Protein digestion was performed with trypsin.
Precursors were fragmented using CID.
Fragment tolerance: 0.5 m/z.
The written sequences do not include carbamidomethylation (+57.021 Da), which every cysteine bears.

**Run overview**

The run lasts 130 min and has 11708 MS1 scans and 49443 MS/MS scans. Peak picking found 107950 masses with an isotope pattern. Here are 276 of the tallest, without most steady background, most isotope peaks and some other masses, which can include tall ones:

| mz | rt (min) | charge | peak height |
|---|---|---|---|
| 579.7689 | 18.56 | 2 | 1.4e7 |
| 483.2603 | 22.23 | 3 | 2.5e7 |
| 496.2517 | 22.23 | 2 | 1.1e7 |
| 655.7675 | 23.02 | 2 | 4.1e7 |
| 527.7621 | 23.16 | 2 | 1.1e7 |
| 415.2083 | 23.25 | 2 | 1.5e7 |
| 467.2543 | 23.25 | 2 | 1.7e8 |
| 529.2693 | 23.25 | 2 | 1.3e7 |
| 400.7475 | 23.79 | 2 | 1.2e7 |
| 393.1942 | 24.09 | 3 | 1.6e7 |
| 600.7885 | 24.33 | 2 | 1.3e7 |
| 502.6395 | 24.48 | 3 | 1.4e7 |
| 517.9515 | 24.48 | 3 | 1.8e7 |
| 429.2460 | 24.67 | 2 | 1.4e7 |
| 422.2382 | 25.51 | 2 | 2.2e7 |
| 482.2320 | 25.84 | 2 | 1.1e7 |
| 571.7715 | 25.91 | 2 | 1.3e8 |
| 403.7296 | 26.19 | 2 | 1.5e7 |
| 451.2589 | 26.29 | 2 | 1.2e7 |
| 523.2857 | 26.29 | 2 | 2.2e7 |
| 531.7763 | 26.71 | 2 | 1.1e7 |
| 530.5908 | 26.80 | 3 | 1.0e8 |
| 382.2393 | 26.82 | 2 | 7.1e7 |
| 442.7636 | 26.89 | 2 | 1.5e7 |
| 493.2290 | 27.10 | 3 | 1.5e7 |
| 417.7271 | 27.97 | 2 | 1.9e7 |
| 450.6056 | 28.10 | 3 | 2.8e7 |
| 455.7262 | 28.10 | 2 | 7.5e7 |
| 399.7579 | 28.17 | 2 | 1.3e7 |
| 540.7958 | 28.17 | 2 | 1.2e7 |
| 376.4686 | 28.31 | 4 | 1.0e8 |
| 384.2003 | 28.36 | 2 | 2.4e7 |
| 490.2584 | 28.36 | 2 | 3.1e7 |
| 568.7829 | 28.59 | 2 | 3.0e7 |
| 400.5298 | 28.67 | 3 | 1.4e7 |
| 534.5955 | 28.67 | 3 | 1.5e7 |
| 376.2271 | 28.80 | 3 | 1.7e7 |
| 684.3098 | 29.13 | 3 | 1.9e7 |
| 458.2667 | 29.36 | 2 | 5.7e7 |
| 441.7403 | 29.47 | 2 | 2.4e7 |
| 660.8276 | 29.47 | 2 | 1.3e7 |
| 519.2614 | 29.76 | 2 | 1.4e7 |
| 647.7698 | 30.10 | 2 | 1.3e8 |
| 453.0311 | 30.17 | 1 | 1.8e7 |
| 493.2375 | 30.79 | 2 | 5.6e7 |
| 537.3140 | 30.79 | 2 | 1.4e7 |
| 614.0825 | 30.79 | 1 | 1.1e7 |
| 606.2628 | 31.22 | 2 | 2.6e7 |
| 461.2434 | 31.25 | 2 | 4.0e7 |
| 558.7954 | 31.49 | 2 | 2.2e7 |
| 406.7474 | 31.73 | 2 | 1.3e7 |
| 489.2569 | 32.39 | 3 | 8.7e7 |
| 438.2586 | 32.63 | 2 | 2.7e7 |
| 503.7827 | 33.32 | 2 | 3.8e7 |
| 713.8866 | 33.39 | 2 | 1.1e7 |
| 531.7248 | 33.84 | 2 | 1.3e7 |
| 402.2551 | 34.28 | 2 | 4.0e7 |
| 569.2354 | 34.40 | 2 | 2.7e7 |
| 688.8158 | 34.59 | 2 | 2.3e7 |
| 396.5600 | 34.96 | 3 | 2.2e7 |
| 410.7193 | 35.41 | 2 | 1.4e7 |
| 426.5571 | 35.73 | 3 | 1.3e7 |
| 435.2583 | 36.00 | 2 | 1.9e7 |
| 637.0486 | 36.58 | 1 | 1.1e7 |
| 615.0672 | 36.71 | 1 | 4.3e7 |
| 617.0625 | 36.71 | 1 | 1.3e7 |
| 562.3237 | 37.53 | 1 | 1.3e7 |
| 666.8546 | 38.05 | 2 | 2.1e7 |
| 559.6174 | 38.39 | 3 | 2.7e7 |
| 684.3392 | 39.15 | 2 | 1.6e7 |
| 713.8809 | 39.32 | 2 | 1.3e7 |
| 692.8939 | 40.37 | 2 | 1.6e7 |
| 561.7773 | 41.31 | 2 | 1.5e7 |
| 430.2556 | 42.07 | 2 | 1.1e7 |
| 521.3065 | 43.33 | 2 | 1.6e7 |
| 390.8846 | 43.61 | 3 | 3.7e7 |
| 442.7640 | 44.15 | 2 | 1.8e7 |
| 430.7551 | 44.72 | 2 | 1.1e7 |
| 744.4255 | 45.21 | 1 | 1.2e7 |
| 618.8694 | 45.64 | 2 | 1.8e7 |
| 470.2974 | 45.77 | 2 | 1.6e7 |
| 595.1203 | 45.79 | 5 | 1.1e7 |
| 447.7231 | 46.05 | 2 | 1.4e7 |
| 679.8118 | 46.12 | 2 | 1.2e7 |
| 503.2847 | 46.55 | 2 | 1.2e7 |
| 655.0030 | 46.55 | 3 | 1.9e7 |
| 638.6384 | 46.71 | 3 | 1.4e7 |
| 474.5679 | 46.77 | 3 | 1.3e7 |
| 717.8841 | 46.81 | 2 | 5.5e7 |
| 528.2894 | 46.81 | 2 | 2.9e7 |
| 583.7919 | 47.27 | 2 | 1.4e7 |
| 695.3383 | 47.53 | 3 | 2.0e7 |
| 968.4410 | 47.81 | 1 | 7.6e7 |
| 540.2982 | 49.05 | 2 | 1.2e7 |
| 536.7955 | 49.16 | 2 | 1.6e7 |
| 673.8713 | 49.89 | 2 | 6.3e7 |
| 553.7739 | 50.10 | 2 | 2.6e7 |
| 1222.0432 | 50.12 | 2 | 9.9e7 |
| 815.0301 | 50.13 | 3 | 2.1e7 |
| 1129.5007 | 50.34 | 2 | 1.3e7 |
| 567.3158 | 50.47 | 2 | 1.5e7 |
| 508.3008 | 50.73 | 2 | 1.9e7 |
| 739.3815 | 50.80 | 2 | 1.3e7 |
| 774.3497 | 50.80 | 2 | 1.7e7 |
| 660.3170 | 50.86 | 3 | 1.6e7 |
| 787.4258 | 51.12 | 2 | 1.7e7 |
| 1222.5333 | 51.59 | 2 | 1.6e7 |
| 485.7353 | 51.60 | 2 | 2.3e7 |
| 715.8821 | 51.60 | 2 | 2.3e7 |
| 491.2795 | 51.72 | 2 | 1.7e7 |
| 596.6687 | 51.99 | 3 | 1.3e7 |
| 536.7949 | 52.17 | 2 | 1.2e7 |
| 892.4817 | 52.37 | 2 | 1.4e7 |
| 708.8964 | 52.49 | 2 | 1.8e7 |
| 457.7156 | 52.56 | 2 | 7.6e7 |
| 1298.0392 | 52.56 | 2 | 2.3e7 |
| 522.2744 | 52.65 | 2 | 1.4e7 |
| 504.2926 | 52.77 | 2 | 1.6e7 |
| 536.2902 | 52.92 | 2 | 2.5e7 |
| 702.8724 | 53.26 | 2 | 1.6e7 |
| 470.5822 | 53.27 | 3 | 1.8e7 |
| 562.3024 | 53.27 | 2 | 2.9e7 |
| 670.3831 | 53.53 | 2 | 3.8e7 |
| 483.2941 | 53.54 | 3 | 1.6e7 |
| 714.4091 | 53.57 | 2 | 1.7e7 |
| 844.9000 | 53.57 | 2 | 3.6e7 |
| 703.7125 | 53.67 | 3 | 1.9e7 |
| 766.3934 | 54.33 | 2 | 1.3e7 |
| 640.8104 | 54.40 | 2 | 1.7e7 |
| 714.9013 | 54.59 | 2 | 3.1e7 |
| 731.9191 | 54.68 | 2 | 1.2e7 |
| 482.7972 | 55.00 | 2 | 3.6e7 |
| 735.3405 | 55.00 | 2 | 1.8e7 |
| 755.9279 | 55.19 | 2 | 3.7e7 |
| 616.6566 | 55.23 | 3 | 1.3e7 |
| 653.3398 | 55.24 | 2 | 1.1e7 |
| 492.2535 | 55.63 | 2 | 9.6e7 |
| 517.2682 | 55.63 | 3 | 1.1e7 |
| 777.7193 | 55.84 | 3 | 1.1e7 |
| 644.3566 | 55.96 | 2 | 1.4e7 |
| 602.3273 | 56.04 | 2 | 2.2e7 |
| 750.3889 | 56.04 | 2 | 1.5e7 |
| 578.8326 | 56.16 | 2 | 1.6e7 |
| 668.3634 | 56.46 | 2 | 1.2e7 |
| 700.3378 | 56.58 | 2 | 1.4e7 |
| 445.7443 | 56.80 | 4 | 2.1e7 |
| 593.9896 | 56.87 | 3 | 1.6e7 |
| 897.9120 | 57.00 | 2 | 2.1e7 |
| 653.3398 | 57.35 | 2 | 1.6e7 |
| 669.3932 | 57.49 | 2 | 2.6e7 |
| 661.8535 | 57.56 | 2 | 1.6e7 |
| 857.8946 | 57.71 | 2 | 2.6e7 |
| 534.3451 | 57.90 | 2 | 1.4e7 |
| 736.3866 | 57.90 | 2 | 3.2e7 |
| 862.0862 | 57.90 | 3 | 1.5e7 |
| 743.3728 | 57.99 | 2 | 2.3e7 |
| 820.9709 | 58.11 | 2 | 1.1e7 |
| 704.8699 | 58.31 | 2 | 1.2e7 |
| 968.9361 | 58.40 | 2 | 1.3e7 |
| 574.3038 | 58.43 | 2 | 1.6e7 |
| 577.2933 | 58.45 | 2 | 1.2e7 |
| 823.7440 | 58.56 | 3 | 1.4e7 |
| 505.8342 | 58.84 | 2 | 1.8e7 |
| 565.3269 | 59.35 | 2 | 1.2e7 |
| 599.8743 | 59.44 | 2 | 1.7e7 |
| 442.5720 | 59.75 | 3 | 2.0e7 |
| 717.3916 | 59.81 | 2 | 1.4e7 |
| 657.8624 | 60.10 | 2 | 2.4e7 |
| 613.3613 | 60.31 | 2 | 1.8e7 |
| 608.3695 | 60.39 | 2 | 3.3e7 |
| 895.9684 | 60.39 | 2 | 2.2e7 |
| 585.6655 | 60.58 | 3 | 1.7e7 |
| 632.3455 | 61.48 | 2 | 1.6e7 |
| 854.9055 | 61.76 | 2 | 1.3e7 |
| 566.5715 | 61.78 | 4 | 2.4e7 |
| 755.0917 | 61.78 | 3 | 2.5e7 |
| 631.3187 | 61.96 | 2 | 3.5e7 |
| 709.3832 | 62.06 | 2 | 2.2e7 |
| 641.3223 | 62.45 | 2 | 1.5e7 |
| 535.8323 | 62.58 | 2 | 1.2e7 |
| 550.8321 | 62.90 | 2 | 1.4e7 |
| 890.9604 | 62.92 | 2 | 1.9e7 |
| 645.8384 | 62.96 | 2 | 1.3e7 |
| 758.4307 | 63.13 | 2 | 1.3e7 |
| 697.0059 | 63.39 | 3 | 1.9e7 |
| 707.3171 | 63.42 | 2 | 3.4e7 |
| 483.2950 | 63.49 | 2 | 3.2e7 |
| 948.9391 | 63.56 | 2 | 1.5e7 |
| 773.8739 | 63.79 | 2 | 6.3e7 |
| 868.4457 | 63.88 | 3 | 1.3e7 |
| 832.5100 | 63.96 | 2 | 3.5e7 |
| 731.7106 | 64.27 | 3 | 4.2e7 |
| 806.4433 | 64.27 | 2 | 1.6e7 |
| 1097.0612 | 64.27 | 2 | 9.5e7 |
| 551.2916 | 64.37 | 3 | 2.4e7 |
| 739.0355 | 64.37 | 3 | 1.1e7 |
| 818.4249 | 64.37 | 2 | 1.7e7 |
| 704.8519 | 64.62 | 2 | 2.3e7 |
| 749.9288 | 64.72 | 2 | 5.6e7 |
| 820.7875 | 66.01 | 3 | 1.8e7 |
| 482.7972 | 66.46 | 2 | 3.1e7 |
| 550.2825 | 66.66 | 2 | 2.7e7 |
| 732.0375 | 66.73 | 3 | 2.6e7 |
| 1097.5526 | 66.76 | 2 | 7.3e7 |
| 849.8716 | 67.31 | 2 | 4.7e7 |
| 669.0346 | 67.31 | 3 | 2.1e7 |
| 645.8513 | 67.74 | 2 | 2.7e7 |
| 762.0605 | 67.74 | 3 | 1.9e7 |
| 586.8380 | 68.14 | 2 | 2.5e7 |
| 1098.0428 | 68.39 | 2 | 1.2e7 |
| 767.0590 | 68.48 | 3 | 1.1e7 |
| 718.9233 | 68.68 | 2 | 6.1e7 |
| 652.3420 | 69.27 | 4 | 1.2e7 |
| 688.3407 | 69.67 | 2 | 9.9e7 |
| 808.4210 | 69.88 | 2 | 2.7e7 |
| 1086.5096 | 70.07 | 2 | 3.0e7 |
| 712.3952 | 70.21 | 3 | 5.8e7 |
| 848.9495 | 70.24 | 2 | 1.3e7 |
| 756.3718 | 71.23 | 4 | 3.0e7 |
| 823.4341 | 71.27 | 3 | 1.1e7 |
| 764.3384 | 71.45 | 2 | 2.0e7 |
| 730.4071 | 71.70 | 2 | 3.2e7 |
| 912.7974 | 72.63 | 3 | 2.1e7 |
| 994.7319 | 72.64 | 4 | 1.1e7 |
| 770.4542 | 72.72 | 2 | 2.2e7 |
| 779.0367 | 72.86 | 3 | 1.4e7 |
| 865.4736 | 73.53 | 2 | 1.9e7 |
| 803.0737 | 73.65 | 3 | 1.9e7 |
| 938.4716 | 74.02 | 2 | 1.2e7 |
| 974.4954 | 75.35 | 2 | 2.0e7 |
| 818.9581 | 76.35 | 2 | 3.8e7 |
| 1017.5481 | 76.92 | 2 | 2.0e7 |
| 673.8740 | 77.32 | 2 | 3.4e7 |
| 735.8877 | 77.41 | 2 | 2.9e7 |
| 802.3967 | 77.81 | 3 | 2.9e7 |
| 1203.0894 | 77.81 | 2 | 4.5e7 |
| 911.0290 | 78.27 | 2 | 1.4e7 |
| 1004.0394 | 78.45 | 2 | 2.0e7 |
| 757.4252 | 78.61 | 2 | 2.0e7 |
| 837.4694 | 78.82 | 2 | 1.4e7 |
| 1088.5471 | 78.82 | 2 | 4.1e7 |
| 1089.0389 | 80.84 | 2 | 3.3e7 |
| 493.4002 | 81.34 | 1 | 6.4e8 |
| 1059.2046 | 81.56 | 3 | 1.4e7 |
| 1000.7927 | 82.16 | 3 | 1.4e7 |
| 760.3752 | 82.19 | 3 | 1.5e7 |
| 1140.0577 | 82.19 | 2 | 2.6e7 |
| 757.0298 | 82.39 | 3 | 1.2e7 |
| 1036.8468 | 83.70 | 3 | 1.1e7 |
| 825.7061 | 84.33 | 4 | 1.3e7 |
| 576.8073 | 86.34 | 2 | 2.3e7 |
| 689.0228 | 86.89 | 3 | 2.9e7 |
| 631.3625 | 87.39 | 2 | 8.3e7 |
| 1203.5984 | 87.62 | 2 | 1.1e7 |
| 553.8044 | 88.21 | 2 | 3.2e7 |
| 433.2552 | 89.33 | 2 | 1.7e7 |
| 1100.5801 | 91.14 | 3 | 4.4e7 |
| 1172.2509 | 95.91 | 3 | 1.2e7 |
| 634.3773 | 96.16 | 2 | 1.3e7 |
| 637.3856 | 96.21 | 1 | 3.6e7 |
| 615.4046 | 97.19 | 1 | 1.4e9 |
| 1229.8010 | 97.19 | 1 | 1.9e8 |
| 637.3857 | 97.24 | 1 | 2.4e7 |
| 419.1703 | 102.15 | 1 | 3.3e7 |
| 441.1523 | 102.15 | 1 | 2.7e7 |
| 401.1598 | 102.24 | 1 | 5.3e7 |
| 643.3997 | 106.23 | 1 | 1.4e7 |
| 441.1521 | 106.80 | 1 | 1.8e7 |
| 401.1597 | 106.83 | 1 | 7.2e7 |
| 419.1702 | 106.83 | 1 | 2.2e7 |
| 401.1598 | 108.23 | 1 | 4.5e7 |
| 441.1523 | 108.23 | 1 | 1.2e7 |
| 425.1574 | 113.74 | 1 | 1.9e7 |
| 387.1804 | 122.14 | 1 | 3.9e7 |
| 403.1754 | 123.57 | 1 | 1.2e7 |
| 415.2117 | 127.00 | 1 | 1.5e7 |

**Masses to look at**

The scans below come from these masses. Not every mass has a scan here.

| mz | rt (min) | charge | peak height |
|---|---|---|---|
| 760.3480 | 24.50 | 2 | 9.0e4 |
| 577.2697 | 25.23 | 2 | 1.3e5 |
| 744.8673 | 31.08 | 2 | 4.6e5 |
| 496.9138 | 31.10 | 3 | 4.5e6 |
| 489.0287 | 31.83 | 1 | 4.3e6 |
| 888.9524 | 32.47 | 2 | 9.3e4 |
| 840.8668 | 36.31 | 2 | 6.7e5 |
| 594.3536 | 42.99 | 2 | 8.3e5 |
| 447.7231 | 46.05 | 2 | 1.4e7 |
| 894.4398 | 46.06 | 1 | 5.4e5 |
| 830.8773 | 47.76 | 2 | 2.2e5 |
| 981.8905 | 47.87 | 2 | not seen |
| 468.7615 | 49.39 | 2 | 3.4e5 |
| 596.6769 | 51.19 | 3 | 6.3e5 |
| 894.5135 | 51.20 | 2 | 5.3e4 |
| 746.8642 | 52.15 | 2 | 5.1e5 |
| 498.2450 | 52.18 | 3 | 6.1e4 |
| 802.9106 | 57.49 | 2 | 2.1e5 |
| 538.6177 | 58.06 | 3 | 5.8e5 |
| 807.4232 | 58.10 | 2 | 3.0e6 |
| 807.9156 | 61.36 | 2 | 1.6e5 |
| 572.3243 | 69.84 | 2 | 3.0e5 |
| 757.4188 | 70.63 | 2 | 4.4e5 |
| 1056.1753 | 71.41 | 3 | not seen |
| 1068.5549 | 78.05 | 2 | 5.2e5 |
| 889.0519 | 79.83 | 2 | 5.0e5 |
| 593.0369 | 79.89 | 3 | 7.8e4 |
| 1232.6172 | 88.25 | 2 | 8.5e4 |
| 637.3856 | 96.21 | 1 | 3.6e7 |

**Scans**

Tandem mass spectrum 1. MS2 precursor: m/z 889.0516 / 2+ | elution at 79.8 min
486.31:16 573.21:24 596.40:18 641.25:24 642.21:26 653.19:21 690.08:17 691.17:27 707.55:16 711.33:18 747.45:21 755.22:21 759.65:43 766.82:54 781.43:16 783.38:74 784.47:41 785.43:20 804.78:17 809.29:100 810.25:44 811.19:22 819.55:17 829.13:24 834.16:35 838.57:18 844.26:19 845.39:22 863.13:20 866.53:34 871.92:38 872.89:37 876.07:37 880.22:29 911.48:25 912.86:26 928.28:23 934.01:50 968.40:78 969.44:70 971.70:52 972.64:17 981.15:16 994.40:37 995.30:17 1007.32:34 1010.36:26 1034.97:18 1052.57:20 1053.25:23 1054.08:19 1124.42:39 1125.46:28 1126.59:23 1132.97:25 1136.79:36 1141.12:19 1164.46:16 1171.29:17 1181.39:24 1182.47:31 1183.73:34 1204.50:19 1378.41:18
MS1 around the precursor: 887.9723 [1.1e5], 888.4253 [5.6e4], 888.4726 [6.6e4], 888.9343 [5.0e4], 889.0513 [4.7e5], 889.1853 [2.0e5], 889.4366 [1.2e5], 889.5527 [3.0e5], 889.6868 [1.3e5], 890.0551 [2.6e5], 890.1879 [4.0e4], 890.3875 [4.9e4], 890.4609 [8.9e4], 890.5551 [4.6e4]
Proposed peptide: VAILGAAGGVGQPLSLLIK, very strong
Explained peaks:
809.29  b10
968.40  y9
783.38  y7
810.25  b10 M+1
784.47  y7 M+1
1124.42  y11
994.40  b12
1125.46  y11 M+1
911.48  y8
573.21  y5
653.19  b8
747.45  y16²⁺
1204.50  b14
995.30  b12 M+1
486.31  y4

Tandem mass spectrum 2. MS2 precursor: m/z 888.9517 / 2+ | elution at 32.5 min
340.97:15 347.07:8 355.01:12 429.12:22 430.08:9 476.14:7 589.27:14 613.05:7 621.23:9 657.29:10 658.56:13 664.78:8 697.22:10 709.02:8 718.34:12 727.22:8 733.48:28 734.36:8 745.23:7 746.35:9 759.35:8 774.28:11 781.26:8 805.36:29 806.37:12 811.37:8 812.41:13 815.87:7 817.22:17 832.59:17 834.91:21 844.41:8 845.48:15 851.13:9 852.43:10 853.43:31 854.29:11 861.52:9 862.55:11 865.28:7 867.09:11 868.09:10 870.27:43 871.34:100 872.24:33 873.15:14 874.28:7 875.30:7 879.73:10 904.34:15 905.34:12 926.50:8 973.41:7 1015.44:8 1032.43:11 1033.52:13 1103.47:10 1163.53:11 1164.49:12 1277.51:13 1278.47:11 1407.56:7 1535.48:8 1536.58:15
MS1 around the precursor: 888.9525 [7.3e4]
Proposed peptide: LKEESSAQVSELEATR, very strong
Explained peaks:
805.36  y7
832.59  y15²⁺
904.34  y8
589.27  y5
1277.51  y12
718.34  y6
806.37  y7 M+1
1032.43  y9
1278.47  y12 M+1
657.29  b6-NH3
1103.47  y10
879.73  precursor-H2O²⁺
727.22  b7-H2O
347.07  y3
1015.44  y9-NH3
476.14  y4
745.23  b7

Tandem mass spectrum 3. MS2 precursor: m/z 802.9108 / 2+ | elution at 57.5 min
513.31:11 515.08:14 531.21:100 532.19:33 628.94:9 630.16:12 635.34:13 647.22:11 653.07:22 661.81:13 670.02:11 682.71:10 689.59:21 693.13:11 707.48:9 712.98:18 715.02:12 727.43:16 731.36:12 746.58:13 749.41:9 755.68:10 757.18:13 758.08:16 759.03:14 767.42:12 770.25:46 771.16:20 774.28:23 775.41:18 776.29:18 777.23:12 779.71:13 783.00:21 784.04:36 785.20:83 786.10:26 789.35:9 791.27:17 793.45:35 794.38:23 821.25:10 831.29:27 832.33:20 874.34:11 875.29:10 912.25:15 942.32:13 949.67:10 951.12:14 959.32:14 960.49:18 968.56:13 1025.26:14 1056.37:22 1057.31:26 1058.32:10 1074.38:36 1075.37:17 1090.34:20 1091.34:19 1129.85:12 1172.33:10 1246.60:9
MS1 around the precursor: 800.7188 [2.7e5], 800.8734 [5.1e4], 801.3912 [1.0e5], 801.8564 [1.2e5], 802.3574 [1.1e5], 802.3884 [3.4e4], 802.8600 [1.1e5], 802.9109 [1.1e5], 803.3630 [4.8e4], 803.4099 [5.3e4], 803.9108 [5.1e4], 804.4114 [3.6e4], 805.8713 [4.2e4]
Proposed peptide: NLMGVMQGGSVPSLSK, very strong
Explained peaks:
531.21  y5
1074.38  b11
793.45  precursor-H2O²⁺
532.19  y5 M+1
831.29  y9 or b8
774.28  b7 or y8
1056.37  b11-H2O
1090.34  y11
1075.37  b11 M+1
515.08  b5
959.32  y10
757.18  b7-NH3
630.16  y6
1246.60  y13

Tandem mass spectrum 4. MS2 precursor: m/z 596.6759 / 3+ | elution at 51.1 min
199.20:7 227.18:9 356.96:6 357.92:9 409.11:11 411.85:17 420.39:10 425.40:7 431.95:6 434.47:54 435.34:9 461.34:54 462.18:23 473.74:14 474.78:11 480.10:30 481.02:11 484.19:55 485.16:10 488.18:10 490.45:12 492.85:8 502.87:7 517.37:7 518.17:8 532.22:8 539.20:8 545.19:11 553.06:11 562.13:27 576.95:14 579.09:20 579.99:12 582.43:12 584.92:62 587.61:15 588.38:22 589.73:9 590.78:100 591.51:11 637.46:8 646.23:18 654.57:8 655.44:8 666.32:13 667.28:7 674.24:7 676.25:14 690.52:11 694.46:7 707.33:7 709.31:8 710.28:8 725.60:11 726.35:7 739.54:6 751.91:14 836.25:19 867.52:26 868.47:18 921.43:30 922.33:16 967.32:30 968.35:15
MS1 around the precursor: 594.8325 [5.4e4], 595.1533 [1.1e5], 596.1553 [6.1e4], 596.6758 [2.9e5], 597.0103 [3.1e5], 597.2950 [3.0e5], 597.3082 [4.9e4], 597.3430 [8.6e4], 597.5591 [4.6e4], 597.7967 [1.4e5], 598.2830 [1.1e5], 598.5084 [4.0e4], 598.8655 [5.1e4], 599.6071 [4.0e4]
Proposed peptide: RVGLIGLGTPSASVAAYR, strong
Explained peaks:
590.78  precursor-H2O³⁺
434.47  b9²⁺
461.34  y9²⁺
480.10  y4
921.43  y9
867.52  b9
868.47  b9 M+1
922.33  y9 M+1
473.74  b10-H2O²⁺
666.32  y6
481.02  y4 M+1
690.52  b15²⁺
409.11  y3
539.20  b5
502.87  y10-H2O²⁺
517.37  b11-H2O²⁺
667.28  y6 M+1
425.40  b9-H2O²⁺

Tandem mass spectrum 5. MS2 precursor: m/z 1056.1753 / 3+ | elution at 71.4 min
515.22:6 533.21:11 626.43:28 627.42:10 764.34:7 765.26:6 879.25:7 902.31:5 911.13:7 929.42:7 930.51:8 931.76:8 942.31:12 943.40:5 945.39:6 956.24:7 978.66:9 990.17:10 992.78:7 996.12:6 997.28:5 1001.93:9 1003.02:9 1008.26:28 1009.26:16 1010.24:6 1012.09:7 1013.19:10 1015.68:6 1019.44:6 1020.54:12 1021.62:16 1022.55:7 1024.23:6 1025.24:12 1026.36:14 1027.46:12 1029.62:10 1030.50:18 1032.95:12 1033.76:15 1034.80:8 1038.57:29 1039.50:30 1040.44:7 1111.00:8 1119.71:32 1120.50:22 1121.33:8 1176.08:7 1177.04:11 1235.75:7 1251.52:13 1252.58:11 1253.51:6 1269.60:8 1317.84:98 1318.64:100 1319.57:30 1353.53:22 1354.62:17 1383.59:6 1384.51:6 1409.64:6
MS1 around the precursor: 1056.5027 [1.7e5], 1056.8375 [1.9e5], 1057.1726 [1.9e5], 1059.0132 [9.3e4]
Proposed peptide: FSVQAPGEIPYN(deam)GIYYDPPDEEKYVFK, moderate
Explained peaks:
1317.84  y22²⁺
1119.71  y18²⁺
1039.50  y8-H2O
1008.26  b10-H2O
626.43  y10²⁺
1353.53  y23²⁺
1009.26  b10-H2O M+1
1026.36  b10
1251.52  y10
1027.46  b10 M+1
942.31  y7
1252.58  y10 M+1
533.21  b5
931.76  y15²⁺
929.42  b9
1176.08  y19²⁺
515.22  b5-H2O
943.40  y7 M+1

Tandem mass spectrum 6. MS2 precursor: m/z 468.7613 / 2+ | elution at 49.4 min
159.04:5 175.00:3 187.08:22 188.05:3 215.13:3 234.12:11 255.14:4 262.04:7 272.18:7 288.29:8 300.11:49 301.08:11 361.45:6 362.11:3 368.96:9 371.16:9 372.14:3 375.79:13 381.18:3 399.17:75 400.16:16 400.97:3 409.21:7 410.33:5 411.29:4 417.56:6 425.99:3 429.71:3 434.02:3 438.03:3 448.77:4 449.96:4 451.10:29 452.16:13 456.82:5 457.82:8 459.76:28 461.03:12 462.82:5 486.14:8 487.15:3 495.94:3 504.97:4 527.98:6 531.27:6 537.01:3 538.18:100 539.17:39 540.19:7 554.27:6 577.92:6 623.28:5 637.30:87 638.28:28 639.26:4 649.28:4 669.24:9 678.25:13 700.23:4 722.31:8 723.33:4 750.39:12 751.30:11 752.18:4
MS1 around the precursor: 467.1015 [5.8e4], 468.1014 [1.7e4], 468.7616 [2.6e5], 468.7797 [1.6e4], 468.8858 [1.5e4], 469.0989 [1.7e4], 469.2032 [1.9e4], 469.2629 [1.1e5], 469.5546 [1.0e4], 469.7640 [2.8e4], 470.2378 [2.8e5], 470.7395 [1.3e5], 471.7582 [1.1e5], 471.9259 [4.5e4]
Proposed peptide: DALVSYLR, very strong
Explained peaks:
538.18  y4
637.30  y5
399.17  b4
300.11  b3
539.17  y4 M+1
451.10  y3
459.76  precursor-H2O²⁺
638.28  y5 M+1
187.08  b2
400.16  b4 M+1
375.79  y6²⁺
750.39  y6
371.16  a4
486.14  b5
288.29  y2
272.18  a3
159.04  a2
649.28  b6
381.18  b4-H2O
175.00  y1
487.15  b5 M+1

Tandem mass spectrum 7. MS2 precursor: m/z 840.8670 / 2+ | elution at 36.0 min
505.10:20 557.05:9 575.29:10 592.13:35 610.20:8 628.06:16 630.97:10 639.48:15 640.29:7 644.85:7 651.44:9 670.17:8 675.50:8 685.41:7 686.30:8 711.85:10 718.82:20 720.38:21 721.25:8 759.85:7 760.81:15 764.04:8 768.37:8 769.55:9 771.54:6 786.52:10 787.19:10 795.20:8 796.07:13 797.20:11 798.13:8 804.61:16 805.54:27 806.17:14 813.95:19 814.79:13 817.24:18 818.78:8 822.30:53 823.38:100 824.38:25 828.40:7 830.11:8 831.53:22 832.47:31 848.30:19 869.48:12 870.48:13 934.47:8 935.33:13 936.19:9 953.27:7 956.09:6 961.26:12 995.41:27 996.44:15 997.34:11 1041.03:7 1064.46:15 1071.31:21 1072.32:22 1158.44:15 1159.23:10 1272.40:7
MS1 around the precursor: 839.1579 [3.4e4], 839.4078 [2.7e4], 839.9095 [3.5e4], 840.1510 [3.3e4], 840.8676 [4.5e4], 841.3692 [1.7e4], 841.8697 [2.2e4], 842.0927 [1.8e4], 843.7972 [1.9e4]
Proposed peptide: GSTYNYFQQSNTDR, very strong
Explained peaks:
592.13  y5
995.41  y8
1072.32  b9-NH3
720.38  y6
1071.31  b9-H2O
505.10  b5-H2O or y4
848.30  y7
1158.44  y9 or b10-H2O
996.44  y8 M+1
961.26  b8
721.25  y6 M+1
686.30  b6
759.85  y12-H2O²⁺

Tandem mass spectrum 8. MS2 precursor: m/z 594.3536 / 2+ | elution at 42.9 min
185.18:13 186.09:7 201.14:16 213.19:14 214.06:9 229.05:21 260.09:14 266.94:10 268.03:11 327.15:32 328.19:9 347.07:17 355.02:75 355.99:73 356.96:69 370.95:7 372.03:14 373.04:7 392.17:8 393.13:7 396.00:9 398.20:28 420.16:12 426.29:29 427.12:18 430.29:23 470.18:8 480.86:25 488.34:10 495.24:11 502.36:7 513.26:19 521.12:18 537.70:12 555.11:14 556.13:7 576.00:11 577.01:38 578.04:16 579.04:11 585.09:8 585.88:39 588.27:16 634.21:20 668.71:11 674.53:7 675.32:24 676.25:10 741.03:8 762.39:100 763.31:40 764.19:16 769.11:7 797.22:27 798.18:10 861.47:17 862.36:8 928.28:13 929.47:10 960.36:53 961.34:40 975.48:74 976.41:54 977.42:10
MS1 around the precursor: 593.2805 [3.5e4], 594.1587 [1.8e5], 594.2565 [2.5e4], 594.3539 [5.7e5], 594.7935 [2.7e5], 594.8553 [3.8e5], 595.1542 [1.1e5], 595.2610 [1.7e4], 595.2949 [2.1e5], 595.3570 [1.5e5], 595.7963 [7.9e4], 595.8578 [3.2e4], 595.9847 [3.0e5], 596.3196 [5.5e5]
Proposed peptide: IVNVSSSAGLLK, very strong
Explained peaks:
762.39  y8
975.48  y10
976.41  y10 M+1
763.31  y8 M+1
327.15  b3
426.29  b4
398.20  a4
675.32  y7
430.29  y4
513.26  b5
861.47  y9
588.27  y6
260.09  y2
213.19  b2
185.18  a2
495.24  b5-H2O
488.34  y10²⁺
676.25  y7 M+1
862.36  y9 M+1

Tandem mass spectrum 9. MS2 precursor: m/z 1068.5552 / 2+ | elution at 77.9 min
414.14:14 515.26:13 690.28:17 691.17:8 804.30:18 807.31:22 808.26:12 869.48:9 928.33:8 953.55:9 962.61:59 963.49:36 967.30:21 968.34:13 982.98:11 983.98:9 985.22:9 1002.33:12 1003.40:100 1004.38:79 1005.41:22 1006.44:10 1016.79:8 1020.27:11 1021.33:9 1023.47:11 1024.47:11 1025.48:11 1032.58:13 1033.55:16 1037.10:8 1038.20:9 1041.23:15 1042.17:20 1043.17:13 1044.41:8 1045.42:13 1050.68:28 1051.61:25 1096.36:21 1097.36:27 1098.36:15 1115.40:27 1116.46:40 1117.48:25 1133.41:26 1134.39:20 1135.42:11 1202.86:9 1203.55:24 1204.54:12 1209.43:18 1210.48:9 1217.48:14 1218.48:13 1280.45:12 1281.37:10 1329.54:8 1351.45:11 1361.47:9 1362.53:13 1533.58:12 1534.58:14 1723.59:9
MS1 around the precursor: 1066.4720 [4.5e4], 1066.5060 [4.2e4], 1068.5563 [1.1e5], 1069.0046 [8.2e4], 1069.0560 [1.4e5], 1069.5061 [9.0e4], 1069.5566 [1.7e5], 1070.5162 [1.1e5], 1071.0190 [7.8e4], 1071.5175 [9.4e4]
Proposed peptide: VIWGFGDGSTLPVYETPIGK, very strong
Explained peaks:
1003.40  y9
1004.38  y9 M+1
962.61  y18²⁺
1116.46  y10
1115.40  b11-H2O
1133.41  b11
1117.48  y10 M+1
807.31  y7
1134.39  b11 M+1
804.30  a8
1534.58  y15 M+1
1217.48  y11
414.14  y4
1218.48  y11 M+1
515.26  y5
808.26  y7 M+1
1533.58  y15
1002.33  b10-H2O
1020.27  b10
869.48  y17²⁺
1021.33  b10 M+1
1361.47  y13
1329.54  b13

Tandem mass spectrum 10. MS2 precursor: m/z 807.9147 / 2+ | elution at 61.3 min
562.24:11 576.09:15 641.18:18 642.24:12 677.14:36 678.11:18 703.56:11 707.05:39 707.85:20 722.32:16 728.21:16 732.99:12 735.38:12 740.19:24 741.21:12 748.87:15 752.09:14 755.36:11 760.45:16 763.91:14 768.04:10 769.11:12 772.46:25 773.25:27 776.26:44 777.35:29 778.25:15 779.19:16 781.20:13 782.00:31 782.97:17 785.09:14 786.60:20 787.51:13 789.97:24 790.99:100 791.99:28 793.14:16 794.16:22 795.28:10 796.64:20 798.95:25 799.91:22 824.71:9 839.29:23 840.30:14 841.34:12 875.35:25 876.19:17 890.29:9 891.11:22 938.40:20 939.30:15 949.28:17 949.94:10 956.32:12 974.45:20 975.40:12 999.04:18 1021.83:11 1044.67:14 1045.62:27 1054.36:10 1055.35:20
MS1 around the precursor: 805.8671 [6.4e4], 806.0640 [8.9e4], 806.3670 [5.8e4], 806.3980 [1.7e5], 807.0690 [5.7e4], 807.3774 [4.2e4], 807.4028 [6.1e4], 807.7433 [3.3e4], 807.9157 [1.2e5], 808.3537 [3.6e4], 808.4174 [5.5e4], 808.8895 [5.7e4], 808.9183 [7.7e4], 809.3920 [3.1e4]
Proposed peptide: DSPLDVIVVN(deam)DSGGVK, weak
Explained peaks:
776.26  y8
707.05  y14²⁺
677.14  y7
875.35  y9
798.95  precursor-H2O²⁺
740.19  b7
839.29  b8
938.40  b9
678.11  y7 M+1
876.19  y9 M+1
722.32  b7-H2O
939.30  b9 M+1
840.30  b8 M+1
741.21  b7 M+1
562.24  y6

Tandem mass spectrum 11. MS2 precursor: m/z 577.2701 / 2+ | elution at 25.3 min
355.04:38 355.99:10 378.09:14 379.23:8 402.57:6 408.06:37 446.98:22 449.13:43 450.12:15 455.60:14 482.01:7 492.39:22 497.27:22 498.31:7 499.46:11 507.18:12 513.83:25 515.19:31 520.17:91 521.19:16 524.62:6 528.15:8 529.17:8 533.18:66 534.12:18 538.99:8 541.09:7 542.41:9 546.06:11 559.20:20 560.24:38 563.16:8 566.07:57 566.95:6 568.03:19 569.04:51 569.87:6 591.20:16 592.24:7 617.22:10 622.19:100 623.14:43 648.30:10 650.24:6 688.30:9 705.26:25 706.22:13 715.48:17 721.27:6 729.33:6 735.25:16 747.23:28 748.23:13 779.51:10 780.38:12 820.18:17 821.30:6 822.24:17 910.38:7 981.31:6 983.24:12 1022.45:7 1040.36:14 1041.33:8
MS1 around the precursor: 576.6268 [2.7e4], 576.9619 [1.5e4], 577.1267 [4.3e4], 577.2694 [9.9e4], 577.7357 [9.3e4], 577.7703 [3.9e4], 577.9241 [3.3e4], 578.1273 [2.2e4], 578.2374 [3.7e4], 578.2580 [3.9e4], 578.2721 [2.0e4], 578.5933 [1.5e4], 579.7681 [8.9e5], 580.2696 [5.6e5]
Proposed peptide: IGYDNAAACAK, very strong
Explained peaks:
520.17  y5
449.13  y4 or b4
705.26  y7 or b7
492.39  y9²⁺
820.18  y8
521.19  y5 M+1
591.20  y6
378.09  y3
1040.36  y10
983.24  y9
546.06  b5-NH3
617.22  b6-NH3
688.30  b7-NH3 or y7-NH3
563.16  b5
1041.33  y10 M+1
592.24  y6 M+1
1022.45  y10-H2O
821.30  y8 M+1

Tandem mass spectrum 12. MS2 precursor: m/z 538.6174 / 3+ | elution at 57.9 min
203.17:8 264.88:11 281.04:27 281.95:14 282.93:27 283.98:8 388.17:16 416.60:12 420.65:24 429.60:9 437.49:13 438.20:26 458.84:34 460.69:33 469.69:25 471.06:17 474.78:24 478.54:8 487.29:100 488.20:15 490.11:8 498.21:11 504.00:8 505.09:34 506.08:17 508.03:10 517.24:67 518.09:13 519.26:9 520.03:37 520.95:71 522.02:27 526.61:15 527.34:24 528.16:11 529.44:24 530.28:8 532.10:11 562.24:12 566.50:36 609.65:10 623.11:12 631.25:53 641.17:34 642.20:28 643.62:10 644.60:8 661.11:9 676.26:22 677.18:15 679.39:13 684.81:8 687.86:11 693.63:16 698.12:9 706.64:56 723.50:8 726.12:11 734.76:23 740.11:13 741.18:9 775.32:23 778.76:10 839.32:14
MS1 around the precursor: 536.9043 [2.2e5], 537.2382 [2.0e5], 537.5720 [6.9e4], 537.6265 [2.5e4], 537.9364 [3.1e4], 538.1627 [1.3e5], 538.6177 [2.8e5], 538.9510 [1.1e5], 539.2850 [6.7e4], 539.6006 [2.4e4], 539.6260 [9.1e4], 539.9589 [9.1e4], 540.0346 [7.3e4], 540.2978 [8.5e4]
Proposed peptide: DSPLDVIVVNDSGGVK, strong
Explained peaks:
706.64  y14²⁺
460.69  b9-H2O²⁺
469.69  b9²⁺
775.32  y8
676.26  y7
388.17  y8²⁺
839.32  b8
562.24  y6
684.81  b14²⁺
203.17  b2

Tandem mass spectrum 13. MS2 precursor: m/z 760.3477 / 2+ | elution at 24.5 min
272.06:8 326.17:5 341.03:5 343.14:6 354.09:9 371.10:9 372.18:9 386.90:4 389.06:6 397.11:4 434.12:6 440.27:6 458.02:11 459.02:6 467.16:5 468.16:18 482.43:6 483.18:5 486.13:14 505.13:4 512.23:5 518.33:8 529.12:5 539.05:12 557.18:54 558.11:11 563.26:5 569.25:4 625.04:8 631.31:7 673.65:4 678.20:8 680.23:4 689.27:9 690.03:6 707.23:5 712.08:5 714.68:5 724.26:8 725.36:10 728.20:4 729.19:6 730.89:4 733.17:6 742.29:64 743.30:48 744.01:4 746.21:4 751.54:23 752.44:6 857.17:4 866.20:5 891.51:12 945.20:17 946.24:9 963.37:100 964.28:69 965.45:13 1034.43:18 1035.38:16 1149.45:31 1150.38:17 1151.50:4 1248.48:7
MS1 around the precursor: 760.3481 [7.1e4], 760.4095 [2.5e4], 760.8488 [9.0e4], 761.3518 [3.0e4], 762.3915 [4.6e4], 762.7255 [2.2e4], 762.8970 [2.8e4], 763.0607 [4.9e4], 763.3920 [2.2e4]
Proposed peptide: AAEVDAPTSDEATSR, very strong
Explained peaks:
963.37  y9
964.28  y9 M+1
557.18  b6
1149.45  y11
751.54  precursor-H2O²⁺
1034.43  y10
468.16  b5-H2O
1150.38  y11 M+1
486.13  b5
539.05  b6-H2O
558.11  b6 M+1
458.02  a5
354.09  b4-NH3
371.10  b4
689.27  y13²⁺
272.06  b3
678.20  y6
1248.48  y12
343.14  a4
434.12  y4
563.26  y5
529.12  a6

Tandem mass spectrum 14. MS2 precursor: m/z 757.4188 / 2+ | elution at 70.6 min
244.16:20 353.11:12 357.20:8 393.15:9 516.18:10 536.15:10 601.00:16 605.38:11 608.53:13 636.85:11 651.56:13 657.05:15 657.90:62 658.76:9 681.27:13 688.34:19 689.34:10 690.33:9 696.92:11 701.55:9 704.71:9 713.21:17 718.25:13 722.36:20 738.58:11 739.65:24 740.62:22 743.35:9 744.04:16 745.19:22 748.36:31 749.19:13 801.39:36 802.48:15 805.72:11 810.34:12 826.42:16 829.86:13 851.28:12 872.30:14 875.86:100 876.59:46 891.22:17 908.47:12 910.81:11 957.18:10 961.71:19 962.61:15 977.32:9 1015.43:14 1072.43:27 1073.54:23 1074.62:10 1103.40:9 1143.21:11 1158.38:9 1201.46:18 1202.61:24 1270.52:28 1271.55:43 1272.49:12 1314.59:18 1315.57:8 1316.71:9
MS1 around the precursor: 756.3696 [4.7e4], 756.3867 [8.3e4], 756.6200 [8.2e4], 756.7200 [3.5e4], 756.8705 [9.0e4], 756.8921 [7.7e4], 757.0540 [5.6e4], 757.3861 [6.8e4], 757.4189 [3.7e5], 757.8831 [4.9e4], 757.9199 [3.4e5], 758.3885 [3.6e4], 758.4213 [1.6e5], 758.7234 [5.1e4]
Proposed peptide: AQIEN(deam)GVLSIMIPK, very strong
Explained peaks:
657.90  y12²⁺
801.39  y7
748.36  precursor-H2O²⁺
1270.52  b12
1072.43  y10
1073.54  y10 M+1
244.16  y2
688.34  y6
1314.59  y12
1201.46  y11
713.21  b7
826.42  b8
802.48  y7 M+1
689.34  y6 M+1
357.20  y3
1315.57  y12 M+1

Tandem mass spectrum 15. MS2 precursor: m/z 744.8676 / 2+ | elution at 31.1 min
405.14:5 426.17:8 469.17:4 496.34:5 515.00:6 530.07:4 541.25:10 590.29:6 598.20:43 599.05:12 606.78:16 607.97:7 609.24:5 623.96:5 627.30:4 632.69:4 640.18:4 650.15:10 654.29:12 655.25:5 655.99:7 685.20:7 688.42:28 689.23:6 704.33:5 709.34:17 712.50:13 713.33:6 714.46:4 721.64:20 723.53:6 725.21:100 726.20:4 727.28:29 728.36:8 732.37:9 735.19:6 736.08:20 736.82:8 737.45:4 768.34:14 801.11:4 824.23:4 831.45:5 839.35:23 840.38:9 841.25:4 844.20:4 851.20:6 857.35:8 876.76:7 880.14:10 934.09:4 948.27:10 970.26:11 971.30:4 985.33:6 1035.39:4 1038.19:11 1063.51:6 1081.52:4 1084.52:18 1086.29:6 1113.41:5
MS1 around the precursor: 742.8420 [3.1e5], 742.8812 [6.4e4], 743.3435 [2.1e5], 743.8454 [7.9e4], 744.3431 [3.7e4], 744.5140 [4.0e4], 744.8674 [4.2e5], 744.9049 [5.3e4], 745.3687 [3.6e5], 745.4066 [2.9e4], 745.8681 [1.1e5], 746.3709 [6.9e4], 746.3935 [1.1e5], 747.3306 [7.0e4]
Proposed peptide: LYQNMANLDHAAK, very strong
Explained peaks:
598.20  y11-H2O²⁺
688.42  y12²⁺
839.35  y8
736.08  precursor-H2O²⁺
1084.52  y10
606.78  y11²⁺
768.34  y7
654.29  y6
970.26  y9
650.15  b5
541.25  y5
948.27  b8
840.38  y8 M+1
426.17  y4
1063.51  b9
704.33  b6-NH3
655.25  y6 M+1
405.14  b3
971.30  y9 M+1

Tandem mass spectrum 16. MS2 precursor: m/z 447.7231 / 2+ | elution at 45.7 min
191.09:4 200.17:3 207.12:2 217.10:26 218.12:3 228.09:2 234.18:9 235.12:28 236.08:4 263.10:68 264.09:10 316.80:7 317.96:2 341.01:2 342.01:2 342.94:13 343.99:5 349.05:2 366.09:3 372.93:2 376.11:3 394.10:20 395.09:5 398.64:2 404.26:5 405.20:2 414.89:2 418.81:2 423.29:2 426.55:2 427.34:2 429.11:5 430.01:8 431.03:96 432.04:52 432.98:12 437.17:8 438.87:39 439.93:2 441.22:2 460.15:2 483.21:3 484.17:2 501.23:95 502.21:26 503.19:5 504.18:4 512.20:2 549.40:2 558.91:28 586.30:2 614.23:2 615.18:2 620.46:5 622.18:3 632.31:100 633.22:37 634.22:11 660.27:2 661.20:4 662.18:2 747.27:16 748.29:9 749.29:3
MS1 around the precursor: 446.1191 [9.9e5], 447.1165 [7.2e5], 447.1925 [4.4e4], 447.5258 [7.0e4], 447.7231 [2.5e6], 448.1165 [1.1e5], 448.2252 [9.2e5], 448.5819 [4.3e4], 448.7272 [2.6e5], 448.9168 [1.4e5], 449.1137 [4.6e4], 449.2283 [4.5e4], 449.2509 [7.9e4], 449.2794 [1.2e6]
Proposed peptide: FDMPGLSK, very strong
Explained peaks:
632.31  y6
501.23  y5
263.10  b2
438.87  precursor-H2O²⁺
633.22  y6 M+1
235.12  a2
217.10  y2-NH3
502.21  y5 M+1
394.10  b3
747.27  y7
234.18  y2
404.26  y4
395.09  b3 M+1
661.20  b6
376.11  b3-H2O
366.09  a3
483.21  y5-H2O
614.23  y6-H2O
405.20  y4 M+1
662.18  b6 M+1

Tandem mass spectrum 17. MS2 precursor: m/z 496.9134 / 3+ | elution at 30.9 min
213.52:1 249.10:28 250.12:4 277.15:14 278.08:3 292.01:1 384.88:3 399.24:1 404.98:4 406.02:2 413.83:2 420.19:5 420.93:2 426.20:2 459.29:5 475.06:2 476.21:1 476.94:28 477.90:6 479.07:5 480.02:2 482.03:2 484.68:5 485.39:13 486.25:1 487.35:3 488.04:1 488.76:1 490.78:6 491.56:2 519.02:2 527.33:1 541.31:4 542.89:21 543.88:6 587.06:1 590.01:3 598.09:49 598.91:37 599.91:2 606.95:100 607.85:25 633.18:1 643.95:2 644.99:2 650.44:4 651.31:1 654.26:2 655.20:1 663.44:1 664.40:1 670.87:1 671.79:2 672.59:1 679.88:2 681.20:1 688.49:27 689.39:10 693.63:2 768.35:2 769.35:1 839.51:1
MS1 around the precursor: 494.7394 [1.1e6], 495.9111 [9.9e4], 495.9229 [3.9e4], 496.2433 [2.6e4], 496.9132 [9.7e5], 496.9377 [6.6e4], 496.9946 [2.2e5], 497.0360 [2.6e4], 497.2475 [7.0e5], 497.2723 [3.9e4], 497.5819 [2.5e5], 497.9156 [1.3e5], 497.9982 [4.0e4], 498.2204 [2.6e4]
Same neutral mass as scan 15, at another charge and at about the same time. Recurring here: scan 15's b5, y5, y6, y7, y11²⁺ and y12²⁺.
Proposed peptide: LYQNMANLDHAAK, very strong
Explained peaks:
606.95  y11²⁺
598.09  y11-H2O²⁺
249.10  a2
476.94  y9-H2O²⁺
688.49  y12²⁺
542.89  y10²⁺
277.15  b2
420.19  y8²⁺
650.44  b5
541.31  y5
384.88  y7²⁺
671.79  b12²⁺
768.35  y7
654.26  y6
651.31  b5 M+1
769.35  y7 M+1

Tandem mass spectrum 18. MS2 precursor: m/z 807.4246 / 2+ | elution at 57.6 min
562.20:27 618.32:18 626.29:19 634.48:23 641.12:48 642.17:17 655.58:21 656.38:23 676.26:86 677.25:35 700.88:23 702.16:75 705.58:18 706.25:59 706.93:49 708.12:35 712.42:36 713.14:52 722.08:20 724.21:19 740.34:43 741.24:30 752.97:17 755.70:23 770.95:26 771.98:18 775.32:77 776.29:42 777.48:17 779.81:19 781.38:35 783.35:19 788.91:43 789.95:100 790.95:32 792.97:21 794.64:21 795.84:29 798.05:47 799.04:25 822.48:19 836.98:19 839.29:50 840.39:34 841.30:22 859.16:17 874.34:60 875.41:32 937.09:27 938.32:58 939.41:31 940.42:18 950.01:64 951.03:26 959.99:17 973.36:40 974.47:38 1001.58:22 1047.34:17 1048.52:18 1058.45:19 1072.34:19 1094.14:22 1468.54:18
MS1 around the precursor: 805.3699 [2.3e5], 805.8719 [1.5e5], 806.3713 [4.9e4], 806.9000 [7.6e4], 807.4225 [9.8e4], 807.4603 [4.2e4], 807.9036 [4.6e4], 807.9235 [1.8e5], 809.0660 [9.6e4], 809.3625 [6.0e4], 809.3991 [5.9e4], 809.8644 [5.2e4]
The same neutral mass as scan 12, at another charge and at about the same time. Shared peaks include scan 12's b8, y6, y7, y8 and y14²⁺.
Proposed peptide: DSPLDVIVVNDSGGVK, strong
Explained peaks:
676.26  y7
775.32  y8
874.34  y9
706.25  y14²⁺
938.32  b9
839.29  b8
798.05  precursor-H2O²⁺
740.34  b7
776.29  y8 M+1
677.25  y7 M+1
840.39  b8 M+1
875.41  y9 M+1
939.41  b9 M+1
562.20  y6

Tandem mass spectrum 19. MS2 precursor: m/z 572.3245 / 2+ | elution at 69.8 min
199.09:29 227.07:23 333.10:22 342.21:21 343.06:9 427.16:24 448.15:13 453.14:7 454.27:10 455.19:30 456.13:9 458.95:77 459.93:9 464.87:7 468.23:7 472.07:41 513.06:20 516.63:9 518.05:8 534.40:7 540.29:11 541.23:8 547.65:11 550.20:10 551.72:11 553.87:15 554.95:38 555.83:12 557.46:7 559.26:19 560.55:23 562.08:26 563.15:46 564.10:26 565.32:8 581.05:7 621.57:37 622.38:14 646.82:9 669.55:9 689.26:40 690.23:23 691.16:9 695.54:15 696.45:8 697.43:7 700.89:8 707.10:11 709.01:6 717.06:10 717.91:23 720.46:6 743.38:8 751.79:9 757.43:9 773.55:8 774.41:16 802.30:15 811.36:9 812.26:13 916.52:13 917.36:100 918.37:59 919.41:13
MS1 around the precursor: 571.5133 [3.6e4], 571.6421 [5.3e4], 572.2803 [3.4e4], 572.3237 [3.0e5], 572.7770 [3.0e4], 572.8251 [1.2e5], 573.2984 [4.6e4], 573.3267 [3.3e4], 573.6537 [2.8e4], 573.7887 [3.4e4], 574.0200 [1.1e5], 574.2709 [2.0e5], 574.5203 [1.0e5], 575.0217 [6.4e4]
Proposed peptide: LIDILQDWK, very strong
Explained peaks:
917.36  y7
918.37  y7 M+1
563.15  precursor-H2O²⁺
689.26  y5
455.19  b4
199.09  a2
227.07  b2
690.23  y5 M+1
333.10  y2
342.21  b3
802.30  y6
448.15  y3
540.29  a5
550.20  b5-H2O
456.13  b4 M+1
811.36  b7

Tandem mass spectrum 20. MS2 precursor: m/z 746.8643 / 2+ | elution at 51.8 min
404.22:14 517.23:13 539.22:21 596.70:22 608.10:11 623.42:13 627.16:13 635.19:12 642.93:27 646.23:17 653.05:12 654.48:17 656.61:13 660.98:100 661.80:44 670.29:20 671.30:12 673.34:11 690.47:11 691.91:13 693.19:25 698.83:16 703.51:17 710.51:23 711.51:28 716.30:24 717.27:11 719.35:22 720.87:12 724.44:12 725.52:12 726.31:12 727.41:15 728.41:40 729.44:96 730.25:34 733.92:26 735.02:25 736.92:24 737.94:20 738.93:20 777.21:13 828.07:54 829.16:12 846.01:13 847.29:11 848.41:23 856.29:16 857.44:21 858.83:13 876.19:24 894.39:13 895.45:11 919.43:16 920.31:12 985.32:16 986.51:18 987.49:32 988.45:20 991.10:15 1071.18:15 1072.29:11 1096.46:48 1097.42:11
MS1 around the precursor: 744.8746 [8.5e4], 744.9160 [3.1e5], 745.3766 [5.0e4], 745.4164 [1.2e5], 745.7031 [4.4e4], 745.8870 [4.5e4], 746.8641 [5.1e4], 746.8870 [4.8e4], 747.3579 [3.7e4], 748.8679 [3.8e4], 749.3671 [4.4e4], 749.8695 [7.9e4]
Proposed peptide: TEITEAAMELGAEK, strong
Explained peaks:
716.30  b7
848.41  y8
646.23  y6
919.43  y9
404.22  y4
627.16  b6-H2O
517.23  y5
777.21  y7
717.27  b7 M+1
847.29  b8

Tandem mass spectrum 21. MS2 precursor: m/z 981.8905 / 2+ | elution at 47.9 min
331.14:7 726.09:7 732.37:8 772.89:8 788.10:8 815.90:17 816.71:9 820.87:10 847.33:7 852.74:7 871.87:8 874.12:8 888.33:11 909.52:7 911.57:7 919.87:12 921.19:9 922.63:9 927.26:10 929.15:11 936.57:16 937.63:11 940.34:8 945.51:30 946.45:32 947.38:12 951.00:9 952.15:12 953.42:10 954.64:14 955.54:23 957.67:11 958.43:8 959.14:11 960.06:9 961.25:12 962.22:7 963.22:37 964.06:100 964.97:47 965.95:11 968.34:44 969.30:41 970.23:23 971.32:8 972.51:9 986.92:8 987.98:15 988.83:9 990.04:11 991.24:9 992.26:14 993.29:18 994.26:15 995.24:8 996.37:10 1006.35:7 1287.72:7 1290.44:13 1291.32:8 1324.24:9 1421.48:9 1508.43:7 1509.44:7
Proposed peptide: YGSFSMGDDDYGSSYPSK, strong
Explained peaks:
1290.44  y12
888.33  y8
1421.48  y13
1291.32  y12 M+1
871.87  y16²⁺
1508.43  y14
331.14  y3
1509.44  y14 M+1

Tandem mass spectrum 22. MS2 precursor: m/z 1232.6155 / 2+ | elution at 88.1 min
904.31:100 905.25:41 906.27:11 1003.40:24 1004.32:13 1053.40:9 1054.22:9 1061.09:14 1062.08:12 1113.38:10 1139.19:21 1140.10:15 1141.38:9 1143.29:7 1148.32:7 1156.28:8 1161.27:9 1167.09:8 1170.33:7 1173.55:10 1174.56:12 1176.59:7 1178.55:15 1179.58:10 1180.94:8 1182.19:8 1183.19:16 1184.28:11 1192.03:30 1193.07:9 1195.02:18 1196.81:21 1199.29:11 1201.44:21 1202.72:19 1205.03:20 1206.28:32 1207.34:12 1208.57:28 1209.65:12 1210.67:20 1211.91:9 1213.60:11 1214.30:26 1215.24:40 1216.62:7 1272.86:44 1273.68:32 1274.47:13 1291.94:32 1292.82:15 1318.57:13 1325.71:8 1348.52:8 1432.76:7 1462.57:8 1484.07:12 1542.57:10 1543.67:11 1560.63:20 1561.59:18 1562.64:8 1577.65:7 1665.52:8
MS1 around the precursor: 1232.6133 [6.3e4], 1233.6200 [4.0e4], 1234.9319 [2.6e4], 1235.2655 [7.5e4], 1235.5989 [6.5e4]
Proposed peptide: LGSEITVVEFASDIVPTMDGEVR, weak
Explained peaks:
904.31  y8
905.25  y8 M+1
1003.40  y9
1560.63  b15
1561.59  b15 M+1
1318.57  y12
1004.32  y9 M+1
1665.52  y15
1167.09  y22-H2O²⁺
1348.52  b13
1216.62  b12-NH3

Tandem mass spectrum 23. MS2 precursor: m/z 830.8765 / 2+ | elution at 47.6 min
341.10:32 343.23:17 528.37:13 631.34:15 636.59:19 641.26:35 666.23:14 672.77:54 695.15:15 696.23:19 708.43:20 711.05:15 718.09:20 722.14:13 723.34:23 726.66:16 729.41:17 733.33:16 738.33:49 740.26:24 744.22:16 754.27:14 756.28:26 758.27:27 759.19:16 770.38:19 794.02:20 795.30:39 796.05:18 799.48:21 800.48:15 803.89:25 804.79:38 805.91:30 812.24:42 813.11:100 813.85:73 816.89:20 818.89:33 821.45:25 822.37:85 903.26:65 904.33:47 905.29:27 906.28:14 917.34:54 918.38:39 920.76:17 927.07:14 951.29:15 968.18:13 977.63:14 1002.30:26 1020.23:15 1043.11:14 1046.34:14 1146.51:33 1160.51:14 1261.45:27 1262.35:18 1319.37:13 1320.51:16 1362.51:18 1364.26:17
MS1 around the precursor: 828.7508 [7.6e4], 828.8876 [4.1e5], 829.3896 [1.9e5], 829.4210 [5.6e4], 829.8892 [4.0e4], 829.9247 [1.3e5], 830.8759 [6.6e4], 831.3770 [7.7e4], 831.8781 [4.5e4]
Proposed peptide: GQLTDGSVFDSSYER, very strong
Explained peaks:
903.26  y7
738.33  y13²⁺
904.33  y7 M+1
641.26  y5
1146.51  y10
758.27  b8
1261.45  y11
1002.30  y8 or b10-H2O
756.28  y6
740.26  b8-H2O
1262.35  y11 M+1
1362.51  y12
759.19  b8 M+1
631.34  y11²⁺

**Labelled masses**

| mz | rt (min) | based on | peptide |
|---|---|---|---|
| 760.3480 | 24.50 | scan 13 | AAEVDAPTSDEATSR |
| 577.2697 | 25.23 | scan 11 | IGYDNAAACAK |
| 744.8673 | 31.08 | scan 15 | LYQNMANLDHAAK |
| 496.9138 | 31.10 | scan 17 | LYQNMANLDHAAK |
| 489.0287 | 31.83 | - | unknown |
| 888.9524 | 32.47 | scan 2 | LKEESSAQVSELEATR |
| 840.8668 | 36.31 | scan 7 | GSTYNYFQQSNTDR |
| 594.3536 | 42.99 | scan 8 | IVNVSSSAGLLK |
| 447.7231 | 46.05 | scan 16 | FDMPGLSK |
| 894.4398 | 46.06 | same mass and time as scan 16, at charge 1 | FDMPGLSK |
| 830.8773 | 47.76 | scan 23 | GQLTDGSVFDSSYER |
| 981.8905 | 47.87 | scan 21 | YGSFSMGDDDYGSSYPSK |
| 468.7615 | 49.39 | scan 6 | DALVSYLR |
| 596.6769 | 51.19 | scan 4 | RVGLIGLGTPSASVAAYR |
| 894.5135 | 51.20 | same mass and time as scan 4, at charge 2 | RVGLIGLGTPSASVAAYR |
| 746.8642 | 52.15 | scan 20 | TEITEAAMELGAEK |
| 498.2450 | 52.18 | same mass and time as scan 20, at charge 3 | TEITEAAMELGAEK |
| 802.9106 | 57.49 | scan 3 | NLMGVMQGGSVPSLSK |
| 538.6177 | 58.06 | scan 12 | DSPLDVIVVNDSGGVK |
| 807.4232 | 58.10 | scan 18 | DSPLDVIVVNDSGGVK |
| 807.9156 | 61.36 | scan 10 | DSPLDVIVVN(deam)DSGGVK (only a guess) |
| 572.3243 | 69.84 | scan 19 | LIDILQDWK |
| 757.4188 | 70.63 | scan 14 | AQIEN(deam)GVLSIMIPK |
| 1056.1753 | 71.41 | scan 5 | FSVQAPGEIPYN(deam)GIYYDPPDEEKYVFK (uncertain) |
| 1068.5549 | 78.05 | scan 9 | VIWGFGDGSTLPVYETPIGK |
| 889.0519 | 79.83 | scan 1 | VAILGAAGGVGQPLSLLIK |
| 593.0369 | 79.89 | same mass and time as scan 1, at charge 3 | VAILGAAGGVGQPLSLLIK |
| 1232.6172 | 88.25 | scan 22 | LGSEITVVEFASDIVPTMDGEVR (uncertain) |
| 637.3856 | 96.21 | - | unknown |